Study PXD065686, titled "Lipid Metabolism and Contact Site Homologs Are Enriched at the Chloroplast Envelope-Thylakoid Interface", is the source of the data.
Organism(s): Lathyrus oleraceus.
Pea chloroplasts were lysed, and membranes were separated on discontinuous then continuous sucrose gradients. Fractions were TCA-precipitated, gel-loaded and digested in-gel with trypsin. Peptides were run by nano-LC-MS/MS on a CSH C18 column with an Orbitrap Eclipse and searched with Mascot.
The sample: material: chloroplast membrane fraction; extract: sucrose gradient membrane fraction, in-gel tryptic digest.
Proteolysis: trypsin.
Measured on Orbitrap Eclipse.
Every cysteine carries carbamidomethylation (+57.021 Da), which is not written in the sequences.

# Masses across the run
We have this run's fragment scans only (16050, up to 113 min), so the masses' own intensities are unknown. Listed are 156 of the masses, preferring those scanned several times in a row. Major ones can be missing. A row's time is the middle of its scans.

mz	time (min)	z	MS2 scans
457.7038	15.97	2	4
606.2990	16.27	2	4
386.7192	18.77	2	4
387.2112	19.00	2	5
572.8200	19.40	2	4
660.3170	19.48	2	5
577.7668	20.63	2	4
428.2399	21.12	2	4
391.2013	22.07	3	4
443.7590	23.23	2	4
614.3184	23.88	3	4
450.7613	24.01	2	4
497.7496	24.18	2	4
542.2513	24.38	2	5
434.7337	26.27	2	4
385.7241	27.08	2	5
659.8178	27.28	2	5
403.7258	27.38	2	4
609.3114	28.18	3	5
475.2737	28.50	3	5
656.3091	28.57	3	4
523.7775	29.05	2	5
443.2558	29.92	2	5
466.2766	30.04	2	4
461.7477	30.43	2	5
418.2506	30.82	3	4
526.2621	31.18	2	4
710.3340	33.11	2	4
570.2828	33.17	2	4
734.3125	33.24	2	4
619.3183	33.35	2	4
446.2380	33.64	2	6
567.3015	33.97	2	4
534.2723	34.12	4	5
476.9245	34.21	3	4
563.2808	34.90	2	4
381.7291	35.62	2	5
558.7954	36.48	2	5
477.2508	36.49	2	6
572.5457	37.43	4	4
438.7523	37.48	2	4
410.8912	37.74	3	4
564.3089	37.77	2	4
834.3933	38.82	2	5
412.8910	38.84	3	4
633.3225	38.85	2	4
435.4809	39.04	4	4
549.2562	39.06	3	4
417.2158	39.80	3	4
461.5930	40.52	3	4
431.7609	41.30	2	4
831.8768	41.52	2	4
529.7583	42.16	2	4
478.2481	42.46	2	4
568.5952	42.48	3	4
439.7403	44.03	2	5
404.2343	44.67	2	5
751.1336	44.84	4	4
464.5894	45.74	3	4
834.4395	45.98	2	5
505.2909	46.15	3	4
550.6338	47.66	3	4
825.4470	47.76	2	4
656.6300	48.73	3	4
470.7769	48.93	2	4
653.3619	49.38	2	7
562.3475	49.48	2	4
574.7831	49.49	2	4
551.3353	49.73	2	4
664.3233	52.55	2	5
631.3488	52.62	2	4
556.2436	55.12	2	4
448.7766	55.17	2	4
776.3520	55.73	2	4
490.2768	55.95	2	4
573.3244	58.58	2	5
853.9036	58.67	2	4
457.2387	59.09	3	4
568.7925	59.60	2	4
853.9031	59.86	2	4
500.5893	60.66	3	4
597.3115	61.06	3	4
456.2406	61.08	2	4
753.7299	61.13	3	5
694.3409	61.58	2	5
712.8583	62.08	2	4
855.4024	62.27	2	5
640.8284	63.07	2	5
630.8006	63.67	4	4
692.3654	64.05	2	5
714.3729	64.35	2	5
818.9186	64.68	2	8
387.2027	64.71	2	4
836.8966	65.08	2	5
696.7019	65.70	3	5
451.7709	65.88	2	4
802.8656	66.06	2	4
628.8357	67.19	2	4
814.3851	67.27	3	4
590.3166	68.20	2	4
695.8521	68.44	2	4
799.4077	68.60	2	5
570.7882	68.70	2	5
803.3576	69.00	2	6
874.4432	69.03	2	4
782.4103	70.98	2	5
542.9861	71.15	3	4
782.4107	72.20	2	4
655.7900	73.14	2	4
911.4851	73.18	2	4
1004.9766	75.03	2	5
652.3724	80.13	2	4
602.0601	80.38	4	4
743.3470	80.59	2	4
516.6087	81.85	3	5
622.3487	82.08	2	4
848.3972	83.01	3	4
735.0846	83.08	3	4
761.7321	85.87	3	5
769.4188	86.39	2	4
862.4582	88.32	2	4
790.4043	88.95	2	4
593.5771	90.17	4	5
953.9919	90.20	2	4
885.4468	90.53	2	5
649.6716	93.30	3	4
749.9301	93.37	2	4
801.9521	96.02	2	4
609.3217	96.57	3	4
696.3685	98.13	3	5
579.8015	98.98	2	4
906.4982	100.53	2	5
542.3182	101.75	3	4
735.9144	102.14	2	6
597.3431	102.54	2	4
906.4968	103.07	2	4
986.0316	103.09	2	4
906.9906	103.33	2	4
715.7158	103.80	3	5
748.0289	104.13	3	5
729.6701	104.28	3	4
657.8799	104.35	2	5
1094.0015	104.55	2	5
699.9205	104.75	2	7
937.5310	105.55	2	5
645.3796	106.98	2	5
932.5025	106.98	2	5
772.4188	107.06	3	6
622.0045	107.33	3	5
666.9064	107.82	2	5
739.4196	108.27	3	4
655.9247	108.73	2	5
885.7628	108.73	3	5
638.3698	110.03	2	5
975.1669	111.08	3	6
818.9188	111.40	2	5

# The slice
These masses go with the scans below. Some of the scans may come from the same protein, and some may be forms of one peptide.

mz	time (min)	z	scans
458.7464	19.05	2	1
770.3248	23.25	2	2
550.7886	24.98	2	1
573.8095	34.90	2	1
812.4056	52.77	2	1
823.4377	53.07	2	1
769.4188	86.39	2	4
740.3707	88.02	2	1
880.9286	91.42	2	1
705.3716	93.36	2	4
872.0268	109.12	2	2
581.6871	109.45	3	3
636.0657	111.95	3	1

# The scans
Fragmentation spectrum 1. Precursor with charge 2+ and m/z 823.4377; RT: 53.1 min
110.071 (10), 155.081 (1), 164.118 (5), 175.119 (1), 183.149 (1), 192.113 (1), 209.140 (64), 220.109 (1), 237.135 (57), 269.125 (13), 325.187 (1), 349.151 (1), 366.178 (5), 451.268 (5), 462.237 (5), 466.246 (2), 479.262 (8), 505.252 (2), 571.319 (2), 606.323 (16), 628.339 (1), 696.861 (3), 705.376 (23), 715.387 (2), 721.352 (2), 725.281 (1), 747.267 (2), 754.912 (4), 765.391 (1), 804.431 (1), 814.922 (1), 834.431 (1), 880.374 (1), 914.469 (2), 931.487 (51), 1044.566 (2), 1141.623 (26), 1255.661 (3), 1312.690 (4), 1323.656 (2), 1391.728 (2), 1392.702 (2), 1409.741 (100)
Peak identities: y1 at 175.12, y6 at 606.32, y7 at 721.35, y8 at 834.43, y9 at 931.49, y9++ at 466.25, y10 at 1044.57, y11 at 1141.62, y11++ at 571.32, y12 at 1255.66, y12++ at 628.34, y13 at 1312.69, y14 at 1409.74, y14++ at 705.38, y15++ at 754.91, b2 at 237.14, b5 at 505.25, b7 at 715.39, y9-NH3 at 914.47, y14-H2O at 1391.73, y14-NH3 at 1392.70, y14-NH3++ at 696.86, a2 at 209.14, precursor-NH3++ at 814.92, int. PG at 155.08, int. PGN at 269.13, int. NPI at 325.19, int. PGNP at 366.18, int. PGNPI at 479.26, imm H at 110.07
Assignment: HVPGNPIPLDASVSSR [99%]
Source protein: Protein TRIGALACTOSYLDIACYLGLYCEROL 4, chloroplastic (KIW84_046252, A0A9D5AVA2)

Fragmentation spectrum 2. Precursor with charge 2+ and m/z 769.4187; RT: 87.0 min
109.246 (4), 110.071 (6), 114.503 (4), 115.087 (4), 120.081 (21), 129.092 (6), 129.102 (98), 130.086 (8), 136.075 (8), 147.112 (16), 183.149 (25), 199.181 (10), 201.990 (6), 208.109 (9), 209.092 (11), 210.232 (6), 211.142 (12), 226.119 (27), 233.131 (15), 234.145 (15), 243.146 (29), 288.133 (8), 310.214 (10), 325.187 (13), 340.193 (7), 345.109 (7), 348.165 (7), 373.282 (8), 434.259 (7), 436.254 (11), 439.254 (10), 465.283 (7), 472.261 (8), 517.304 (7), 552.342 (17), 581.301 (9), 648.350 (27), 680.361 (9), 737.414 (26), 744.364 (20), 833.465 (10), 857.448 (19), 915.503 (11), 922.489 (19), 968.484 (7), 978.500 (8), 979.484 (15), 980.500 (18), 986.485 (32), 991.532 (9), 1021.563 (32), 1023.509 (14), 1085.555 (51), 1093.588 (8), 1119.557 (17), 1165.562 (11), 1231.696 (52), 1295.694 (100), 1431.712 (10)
Peak identities: y1 at 147.11, y2 at 234.15, y4 at 434.26, y5 at 581.30, y6 at 744.36, y7 at 857.45, y8 at 986.49, y9 at 1085.56, y11 at 1295.69, y11++ at 648.35, b2 at 243.15, b3 at 340.19, b5 at 552.34, y1-H2O at 129.10, y1-NH3 at 130.09, y6-CH4SO at 680.36, y8-CH4SO at 922.49, y8-H2O at 968.48, y9-CH4SO at 1021.56, y11-CH4SO at 1231.70, b2-NH3 at 226.12, b4-NH3 at 436.25, int. PI-CO at 183.15, int. PI at 211.14, int. PIV at 310.21, int. NPI at 325.19, int. PIVE at 439.25, imm Y at 136.08
Assignment: KNPIVELYM(ox)SLSK [99%]
Source protein: AB hydrolase-1 domain-containing protein (KIW84_052192, A0A9D4WPN5)

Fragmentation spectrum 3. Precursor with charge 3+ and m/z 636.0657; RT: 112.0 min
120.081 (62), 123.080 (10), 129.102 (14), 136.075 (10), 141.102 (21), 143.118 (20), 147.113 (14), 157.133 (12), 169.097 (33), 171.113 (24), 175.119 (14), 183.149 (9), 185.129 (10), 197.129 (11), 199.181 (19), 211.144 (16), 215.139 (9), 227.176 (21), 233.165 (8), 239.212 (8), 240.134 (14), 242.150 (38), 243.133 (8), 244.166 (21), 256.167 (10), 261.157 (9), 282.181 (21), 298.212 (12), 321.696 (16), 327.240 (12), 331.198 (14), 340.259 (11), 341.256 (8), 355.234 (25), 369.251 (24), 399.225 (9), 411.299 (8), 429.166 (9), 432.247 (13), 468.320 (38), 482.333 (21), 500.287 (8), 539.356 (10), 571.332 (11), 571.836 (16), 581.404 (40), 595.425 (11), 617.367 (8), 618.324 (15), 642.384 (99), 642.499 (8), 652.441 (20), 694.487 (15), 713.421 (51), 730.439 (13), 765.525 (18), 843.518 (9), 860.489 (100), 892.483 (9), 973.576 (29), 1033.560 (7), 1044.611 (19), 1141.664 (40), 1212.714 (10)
Peak identities: y1 at 147.11, y2 at 244.17, y3 at 331.20, y4 at 432.25, y6 at 642.38, y6++ at 321.70, y7 at 713.42, y8 at 860.49, y9 at 973.58, y10 at 1044.61, y11 at 1141.66, y11++ at 571.33, b2 at 171.11, b3 at 242.15, b4 at 355.23, b5 at 468.32, b6 at 581.40, b7 at 694.49, b8 at 765.53, y1-H2O at 129.10, a2 at 143.12, a4 at 327.24, int. AP-CO at 141.10, int. AL-CO at 157.13, int. AP at 169.10, int. PL-CO at 183.15, int. AL at 185.13, int. LT-H2O at 197.13, int. LI-CO at 199.18, int. PL at 211.14, int. LT at 215.14, int. LI at 227.18, int. APA at 240.13, int. AAL at 256.17, int. IAP at 282.18, int. ALI at 298.21, int. LIL at 340.26, int. AALI at 369.25, int. PLTS at 399.23, int. ALIL at 411.30, int. PAIFA at 500.29, imm F at 120.08
Assignment: VAALILIAPAIFAPLTSPK [99%]
Source protein: AB hydrolase-1 domain-containing protein (KIW84_052192, A0A9D4WPN5)

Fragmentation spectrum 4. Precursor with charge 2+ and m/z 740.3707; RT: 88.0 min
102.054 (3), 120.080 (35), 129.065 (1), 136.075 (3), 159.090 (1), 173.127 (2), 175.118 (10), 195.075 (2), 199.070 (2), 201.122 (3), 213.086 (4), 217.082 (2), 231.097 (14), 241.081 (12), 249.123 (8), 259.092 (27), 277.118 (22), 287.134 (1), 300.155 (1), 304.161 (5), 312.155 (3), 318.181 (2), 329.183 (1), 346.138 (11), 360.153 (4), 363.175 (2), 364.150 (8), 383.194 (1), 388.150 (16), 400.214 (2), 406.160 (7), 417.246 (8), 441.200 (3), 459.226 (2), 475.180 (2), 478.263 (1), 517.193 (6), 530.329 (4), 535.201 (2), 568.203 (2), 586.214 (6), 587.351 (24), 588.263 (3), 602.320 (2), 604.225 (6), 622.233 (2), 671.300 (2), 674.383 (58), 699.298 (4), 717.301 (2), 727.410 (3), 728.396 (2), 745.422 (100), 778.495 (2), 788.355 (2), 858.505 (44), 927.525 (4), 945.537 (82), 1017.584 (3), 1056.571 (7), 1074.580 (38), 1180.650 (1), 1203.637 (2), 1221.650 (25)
Peak identities: y1 at 175.12, y2 at 304.16, y3 at 417.25, y4 at 530.33, y5 at 587.35, y6 at 674.38, y7 at 745.42, y8 at 858.51, y9 at 945.54, y10 at 1074.58, y11 at 1221.65, b2 at 259.09, b3 at 406.16, b4 at 535.20, b5 at 622.23, y2-NH3 at 287.13, y3-NH3 at 400.21, y6-NH3++ at 329.18, y7-H2O at 727.41, y7-NH3 at 728.40, y9-H2O at 927.53, y10-H2O at 1056.57, y11-H2O at 1203.64, y11-H2O++ at 602.32, b2-H2O at 241.08, b3-H2O at 388.15, b4-H2O at 517.19, b5-H2O at 604.23, b7-H2O at 788.36, a1 at 102.05, a2 at 231.10, int. SL-CO at 173.13, int. ES-H2O at 199.07, int. SL at 201.12, int. ES at 217.08, int. EF-CO at 249.12, int. EF at 277.12, int. FES-H2O at 346.14, int. FES at 364.15, imm F at 120.08
Assignment: EEFESLASGLLER [99%]
Source protein: Heat shock 70 kDa protein 16 (KIW84_054973, A0A9D4WX15)

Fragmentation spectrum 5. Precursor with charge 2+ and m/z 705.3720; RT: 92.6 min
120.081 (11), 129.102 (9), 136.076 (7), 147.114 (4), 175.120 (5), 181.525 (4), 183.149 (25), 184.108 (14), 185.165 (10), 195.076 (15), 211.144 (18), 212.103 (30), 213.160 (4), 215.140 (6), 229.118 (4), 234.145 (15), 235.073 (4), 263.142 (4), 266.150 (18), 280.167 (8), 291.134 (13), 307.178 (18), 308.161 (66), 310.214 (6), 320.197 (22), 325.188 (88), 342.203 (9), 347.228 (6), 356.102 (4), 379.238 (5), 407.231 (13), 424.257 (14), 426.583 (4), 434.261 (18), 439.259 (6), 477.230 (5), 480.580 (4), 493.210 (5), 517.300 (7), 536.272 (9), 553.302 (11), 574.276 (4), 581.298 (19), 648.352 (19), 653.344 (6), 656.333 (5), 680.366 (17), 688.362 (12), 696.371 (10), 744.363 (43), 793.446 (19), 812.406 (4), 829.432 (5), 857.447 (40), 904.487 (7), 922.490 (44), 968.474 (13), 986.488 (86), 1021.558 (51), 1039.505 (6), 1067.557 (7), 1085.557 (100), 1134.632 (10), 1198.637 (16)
Relative to scan 2, the neutral mass is about 128.09 Da lighter. Shared peaks include scan 2's y2, y4, y5, y6, y7, y8, y9 and y11++. Shifted by that mass: scan 2's b3 to 212.10 (b2 here), b5 to 424.26 (b4 here).
Peak identities: y1 at 147.11, y2 at 234.15, y3 at 347.23, y4 at 434.26, y5 at 581.30, y6 at 744.36, y7 at 857.45, y8 at 986.49, y9 at 1085.56, y10 at 1198.64, y11++ at 648.35, b2 at 212.10, b3 at 325.19, b4 at 424.26, b5 at 553.30, y1-H2O at 129.10, y5-CH4SO at 517.30, y6-CH4SO at 680.37, y7-CH4SO at 793.45, y8-CH4SO at 922.49, y8-H2O at 968.47, y9-CH4SO at 1021.56, y9-H2O at 1067.56, b2-NH3 at 195.08, b3-H2O at 307.18, b3-NH3 at 308.16, b4-NH3 at 407.23, b5-NH3 at 536.27, a2 at 184.11, precursor-H2O++ at 696.37, int. PI-CO at 183.15, int. IV-CO at 185.17, int. PI at 211.14, int. IV at 213.16, int. VE at 229.12, int. M(ox)S at 235.07, int. PIV at 310.21, int. IVE at 342.20, int. PIVE at 439.26, imm Y at 136.08
Assignment: NPIVELYM(ox)SLSK [99%]
Source protein: AB hydrolase-1 domain-containing protein (KIW84_052192, A0A9D4WPN5)

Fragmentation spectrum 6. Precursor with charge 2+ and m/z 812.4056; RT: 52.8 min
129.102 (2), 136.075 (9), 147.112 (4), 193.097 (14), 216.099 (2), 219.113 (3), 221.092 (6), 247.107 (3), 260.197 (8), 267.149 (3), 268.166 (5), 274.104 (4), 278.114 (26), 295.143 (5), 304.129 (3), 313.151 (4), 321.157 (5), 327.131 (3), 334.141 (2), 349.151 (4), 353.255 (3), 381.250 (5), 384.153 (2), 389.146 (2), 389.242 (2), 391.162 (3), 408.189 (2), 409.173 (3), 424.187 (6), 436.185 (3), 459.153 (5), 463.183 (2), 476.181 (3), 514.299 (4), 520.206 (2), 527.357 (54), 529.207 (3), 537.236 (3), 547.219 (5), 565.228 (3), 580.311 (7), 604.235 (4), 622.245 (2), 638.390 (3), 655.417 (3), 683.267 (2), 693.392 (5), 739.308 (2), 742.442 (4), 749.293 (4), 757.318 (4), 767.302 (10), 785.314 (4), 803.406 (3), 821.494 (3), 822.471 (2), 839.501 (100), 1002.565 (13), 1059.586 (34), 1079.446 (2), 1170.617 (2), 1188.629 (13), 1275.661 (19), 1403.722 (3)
Peak identities: y1 at 147.11, y2 at 260.20, y5 at 527.36, y6 at 655.42, y7 at 742.44, y8 at 839.50, y9 at 1002.57, y10 at 1059.59, y11 at 1188.63, y12 at 1275.66, y14 at 1403.72, b2 at 221.09, b3 at 278.11, b4 at 349.15, b5 at 436.19, b6 at 565.23, b7 at 622.25, b8 at 785.31, y1-H2O at 129.10, y6-NH3 at 638.39, y8-H2O at 821.49, y8-NH3 at 822.47, y11-H2O at 1170.62, b6-H2O at 547.22, b7-H2O at 604.24, b8-H2O at 767.30, b11-H2O at 1079.45, a2 at 193.10, a4 at 321.16, a5 at 408.19, a6 at 537.24, a8 at 757.32, precursor-H2O++ at 803.41, int. SQ at 216.10, int. PGI at 268.17, int. SEG at 274.10, int. PSQ-H2O at 295.14, int. PSQ at 313.15, int. PGII at 381.25, int. PSQPGI at 580.31, imm Y at 136.08
Assignment: GYGASEGYPSQPGIIK [99%]
Source protein: Alpha/beta hydrolase domain-containing protein wav2 (KIW84_040619, A0A9D4XAI6)

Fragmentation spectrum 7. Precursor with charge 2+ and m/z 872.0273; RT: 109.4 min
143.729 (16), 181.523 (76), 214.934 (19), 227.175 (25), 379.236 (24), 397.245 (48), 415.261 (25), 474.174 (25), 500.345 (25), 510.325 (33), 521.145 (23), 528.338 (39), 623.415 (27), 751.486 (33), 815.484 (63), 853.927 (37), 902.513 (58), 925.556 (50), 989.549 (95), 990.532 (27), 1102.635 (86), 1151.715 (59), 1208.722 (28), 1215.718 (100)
Peak identities: y7 at 815.48, y8 at 902.51, y9 at 989.55, y10 at 1102.64, y11 at 1215.72, b2 at 227.18, b4 at 415.26, b5 at 528.34, y7-CH4SO at 751.49, y9-CH4SO at 925.56, y11-CH4SO at 1151.72, b4-H2O at 397.25, b5-H2O at 510.33, b6-H2O at 623.42, a5 at 500.35
Assignment: LLSTILLSSPAIM(ox)LVR [90%]
Source protein: AB hydrolase-1 domain-containing protein (KIW84_052192, A0A9D4WPN5)

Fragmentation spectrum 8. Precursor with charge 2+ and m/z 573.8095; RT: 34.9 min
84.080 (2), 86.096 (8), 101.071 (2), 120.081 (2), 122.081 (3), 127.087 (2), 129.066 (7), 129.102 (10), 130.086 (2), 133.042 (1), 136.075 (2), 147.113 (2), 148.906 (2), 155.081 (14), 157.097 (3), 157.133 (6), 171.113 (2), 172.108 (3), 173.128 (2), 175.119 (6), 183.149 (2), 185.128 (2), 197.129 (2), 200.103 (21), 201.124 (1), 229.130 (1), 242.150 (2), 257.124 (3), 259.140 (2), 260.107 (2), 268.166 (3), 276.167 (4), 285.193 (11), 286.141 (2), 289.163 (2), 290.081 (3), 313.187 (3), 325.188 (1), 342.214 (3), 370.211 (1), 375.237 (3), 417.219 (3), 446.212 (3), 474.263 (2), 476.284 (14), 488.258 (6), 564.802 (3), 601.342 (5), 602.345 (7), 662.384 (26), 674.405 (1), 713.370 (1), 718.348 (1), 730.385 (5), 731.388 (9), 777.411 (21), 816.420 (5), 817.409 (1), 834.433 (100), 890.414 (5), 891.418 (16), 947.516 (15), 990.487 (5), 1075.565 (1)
Peak identities: y1 at 175.12, y2 at 276.17, y3 at 375.24, y4 at 476.28, y6 at 662.38, y7 at 777.41, y8 at 834.43, y9 at 947.52, y9++ at 474.26, b2 at 129.07, b3 at 200.10, b4 at 313.19, b5 at 370.21, y2-NH3 at 259.14, y8-H2O at 816.42, y8-NH3 at 817.41, a2 at 101.07, a3 at 172.11, a4 at 285.19, a5 at 342.21, precursor-H2O++ at 564.80, int. AL-CO at 157.13, int. LG at 171.11, int. VT-CO at 173.13, int. AL at 185.13, int. VT at 201.12, int. GAL at 242.15, int. LGD at 286.14, imm L/I at 86.10
Assignment: AGALGDSVTVTR [99%]
Source protein: 60S ribosomal protein L22B (KIW84_030554, A0A9D4XTF6)

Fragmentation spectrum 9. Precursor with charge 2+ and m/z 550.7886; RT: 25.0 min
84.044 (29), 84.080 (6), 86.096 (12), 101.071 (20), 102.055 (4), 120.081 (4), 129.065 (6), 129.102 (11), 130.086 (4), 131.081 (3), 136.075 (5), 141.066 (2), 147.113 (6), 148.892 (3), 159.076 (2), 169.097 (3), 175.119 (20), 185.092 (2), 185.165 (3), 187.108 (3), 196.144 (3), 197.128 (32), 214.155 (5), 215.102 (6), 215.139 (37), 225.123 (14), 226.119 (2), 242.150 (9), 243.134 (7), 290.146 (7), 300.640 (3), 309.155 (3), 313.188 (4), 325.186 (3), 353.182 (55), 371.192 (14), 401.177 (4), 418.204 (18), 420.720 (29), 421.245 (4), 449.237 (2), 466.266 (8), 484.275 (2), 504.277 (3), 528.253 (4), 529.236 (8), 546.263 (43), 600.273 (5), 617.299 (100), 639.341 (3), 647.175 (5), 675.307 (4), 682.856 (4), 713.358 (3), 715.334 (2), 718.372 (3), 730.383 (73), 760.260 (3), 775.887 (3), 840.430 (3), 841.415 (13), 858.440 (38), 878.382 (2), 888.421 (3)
Peak identities: y1 at 175.12, y2 at 290.15, y3 at 418.20, y4 at 546.26, y5 at 617.30, y5++ at 309.16, y6 at 730.38, y7 at 858.44, b2 at 243.13, b3 at 371.19, b4 at 484.28, y3-NH3 at 401.18, y4-H2O at 528.25, y4-NH3 at 529.24, y5-NH3 at 600.27, y5-NH3++ at 300.64, y6-NH3 at 713.36, y7-H2O at 840.43, y7-NH3 at 841.42, y7-H2O++ at 420.72, b2-H2O at 225.12, b3-H2O at 353.18, b4-H2O at 466.27, a1 at 102.06, a2 at 215.14, int. LQ-CO at 214.16, int. LQ at 242.15, int. QLA at 313.19, imm E-H2O at 84.04, imm L/I at 86.10, imm Q at 101.07
Assignment: ELQLAQQDR [99%]
Source protein: Heat shock 70 kDa protein 16 (KIW84_054973, A0A9D4WX15)

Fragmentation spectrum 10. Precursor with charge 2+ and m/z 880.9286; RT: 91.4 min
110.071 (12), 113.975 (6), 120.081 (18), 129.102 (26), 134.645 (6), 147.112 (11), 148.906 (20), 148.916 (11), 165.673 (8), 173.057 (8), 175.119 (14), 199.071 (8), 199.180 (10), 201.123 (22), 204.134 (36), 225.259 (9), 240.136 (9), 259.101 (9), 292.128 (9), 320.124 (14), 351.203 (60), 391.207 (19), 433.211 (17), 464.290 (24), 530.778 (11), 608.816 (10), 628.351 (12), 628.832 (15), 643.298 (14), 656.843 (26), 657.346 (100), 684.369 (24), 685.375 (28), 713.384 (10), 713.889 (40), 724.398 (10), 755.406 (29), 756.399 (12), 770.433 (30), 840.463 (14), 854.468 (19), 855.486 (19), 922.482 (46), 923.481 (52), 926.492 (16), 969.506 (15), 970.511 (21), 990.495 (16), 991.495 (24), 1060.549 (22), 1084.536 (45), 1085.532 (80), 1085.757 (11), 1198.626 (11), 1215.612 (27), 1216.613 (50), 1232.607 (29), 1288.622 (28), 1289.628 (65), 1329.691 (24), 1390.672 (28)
Peak identities: no ion series assigned
Assignment: none found

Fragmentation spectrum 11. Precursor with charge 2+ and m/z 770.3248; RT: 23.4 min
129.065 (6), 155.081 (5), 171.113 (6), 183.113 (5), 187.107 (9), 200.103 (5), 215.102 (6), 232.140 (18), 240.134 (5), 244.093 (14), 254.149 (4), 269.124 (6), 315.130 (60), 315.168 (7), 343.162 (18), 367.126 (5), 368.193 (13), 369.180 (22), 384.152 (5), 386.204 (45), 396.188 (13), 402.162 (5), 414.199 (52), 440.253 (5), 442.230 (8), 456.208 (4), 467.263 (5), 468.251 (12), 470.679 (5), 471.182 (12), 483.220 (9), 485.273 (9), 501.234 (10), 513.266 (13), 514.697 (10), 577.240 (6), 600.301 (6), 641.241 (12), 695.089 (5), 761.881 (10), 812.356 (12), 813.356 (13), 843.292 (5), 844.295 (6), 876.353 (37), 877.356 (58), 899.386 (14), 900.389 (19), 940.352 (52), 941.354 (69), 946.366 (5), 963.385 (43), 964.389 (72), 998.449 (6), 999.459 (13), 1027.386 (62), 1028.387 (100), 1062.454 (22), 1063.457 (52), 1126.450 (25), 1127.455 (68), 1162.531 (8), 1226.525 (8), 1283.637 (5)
Peak identities: y2 at 232.14, y5 at 641.24, y7 at 843.29, y8 at 940.35, y8++ at 470.68, y9 at 1027.39, y10 at 1126.45, b2 at 129.07, b3 at 200.10, b4 at 315.13, b5 at 414.20, b6 at 513.27, b7 at 600.30, y5-CH4SO at 577.24, y8-CH4SO at 876.35, y9-CH4SO at 963.39, y10-CH4SO at 1062.45, b5-H2O at 396.19, a5 at 386.20, a6 at 485.27, int. GAD at 244.09, int. GADV at 343.16
Assignment: AGADVVSPSDM(ox)M(ox)DGR [99%]
Source protein: Delta-aminolevulinic acid dehydratase, chloroplastic (HEMB, P30124)

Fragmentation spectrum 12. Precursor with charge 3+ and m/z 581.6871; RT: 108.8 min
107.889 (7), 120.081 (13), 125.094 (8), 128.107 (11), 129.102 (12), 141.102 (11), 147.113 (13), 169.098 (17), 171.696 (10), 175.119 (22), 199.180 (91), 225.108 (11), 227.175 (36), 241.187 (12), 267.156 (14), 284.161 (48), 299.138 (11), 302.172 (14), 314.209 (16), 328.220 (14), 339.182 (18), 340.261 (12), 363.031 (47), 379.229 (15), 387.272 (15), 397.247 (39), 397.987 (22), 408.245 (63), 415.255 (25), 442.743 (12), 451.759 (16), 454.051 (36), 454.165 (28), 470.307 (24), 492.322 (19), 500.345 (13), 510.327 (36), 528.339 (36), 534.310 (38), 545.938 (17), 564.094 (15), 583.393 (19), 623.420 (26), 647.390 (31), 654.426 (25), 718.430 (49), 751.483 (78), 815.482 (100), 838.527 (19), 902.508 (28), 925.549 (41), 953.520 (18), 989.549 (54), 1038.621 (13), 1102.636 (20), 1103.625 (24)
Same neutral mass as scan 7, at another charge. The peaks in common include that scan's b2, b4, b5, y7, y8, y9 and y10.
Peak identities: y1 at 175.12, y3 at 387.27, y4 at 534.31, y5 at 647.39, y6 at 718.43, y7 at 815.48, y7++ at 408.25, y8 at 902.51, y8++ at 451.76, y9 at 989.55, y10 at 1102.64, b2 at 227.18, b3 at 314.21, b4 at 415.26, b5 at 528.34, y4-CH4SO at 470.31, y5-CH4SO at 583.39, y6-CH4SO at 654.43, y7-CH4SO at 751.48, y9-CH4SO at 925.55, b4-H2O at 397.25, b5-H2O at 510.33, b6-H2O at 623.42, a2 at 199.18, a5 at 500.35, int. PA-CO at 141.10, int. PA at 169.10, int. LST-H2O at 284.16, int. LST at 302.17, int. ILL at 340.26
Assignment: LLSTILLSSPAIM(ox)LVR [99%]
Source protein: AB hydrolase-1 domain-containing protein (KIW84_052192, A0A9D4WPN5)

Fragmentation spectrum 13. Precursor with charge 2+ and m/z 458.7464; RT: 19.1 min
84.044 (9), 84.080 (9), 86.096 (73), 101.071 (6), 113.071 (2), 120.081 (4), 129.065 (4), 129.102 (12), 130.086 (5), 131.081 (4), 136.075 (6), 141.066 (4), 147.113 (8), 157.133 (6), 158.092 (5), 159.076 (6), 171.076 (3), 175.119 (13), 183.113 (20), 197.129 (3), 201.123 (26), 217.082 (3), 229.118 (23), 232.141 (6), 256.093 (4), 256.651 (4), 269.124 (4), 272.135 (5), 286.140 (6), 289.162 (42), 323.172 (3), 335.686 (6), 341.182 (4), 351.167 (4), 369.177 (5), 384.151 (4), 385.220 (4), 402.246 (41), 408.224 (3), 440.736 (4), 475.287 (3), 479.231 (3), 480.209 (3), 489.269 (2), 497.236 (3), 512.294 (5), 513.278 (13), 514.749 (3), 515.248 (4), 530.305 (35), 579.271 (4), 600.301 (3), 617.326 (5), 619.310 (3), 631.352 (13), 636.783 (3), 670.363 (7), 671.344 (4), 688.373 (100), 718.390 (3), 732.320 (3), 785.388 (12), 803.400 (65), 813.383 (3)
Peak identities: y1 at 175.12, y4 at 402.25, y8 at 803.40, b5 at 515.25, b7 at 671.34, y1-NH3 at 158.09, y4-NH3 at 385.22, y5-H2O at 513.28, y8-H2O at 785.39, b4-NH3 at 369.18, b5-H2O at 497.24, int. EGV at 286.14, imm E-H2O at 84.04, imm L/I at 86.10
Assignment: LNASEGVAR [85%]
Source protein: a variant or close relative of Heat shock 70 kDa protein 16 (KIW84_054973, A0A9D4WX15)

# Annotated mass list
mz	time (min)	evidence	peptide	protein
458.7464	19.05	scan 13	LNASEGVAR	a variant or close relative of Heat shock 70 kDa protein 16 (A0A9D4WX15)
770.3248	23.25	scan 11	AGADVVSPSDM(ox)M(ox)DGR	HEMB
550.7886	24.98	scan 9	ELQLAQQDR	Heat shock 70 kDa protein 16 (A0A9D4WX15)
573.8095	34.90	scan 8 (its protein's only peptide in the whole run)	AGALGDSVTVTR	60S ribosomal protein L22B (A0A9D4XTF6) (rests on one peptide)
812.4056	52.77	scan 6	GYGASEGYPSQPGIIK	Alpha/beta hydrolase domain-containing protein wav2 (A0A9D4XAI6)
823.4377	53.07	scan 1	HVPGNPIPLDASVSSR	Protein TRIGALACTOSYLDIACYLGLYCEROL 4, chloroplastic (A0A9D5AVA2)
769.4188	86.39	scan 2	KNPIVELYM(ox)SLSK	AB hydrolase-1 domain-containing protein (A0A9D4WPN5)
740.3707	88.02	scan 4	EEFESLASGLLER	Heat shock 70 kDa protein 16 (A0A9D4WX15)
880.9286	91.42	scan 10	unknown	-
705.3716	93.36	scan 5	NPIVELYM(ox)SLSK	AB hydrolase-1 domain-containing protein (A0A9D4WPN5)
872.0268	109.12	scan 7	LLSTILLSSPAIM(ox)LVR	AB hydrolase-1 domain-containing protein (A0A9D4WPN5)
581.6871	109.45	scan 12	LLSTILLSSPAIM(ox)LVR	AB hydrolase-1 domain-containing protein (A0A9D4WPN5)
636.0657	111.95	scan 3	VAALILIAPAIFAPLTSPK	AB hydrolase-1 domain-containing protein (A0A9D4WPN5)

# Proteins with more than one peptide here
- Scans 2, 3, 5, 7 and 12: 4 peptides of AB hydrolase-1 domain-containing protein (KIW84_052192, A0A9D4WPN5). These scans cover residues 226-244, 266-278 and 305-320 of its 462 residues.
- Scans 4, 9 and 13: 3 peptides of Heat shock 70 kDa protein 16 (KIW84_054973, A0A9D4WX15) or of its close relatives.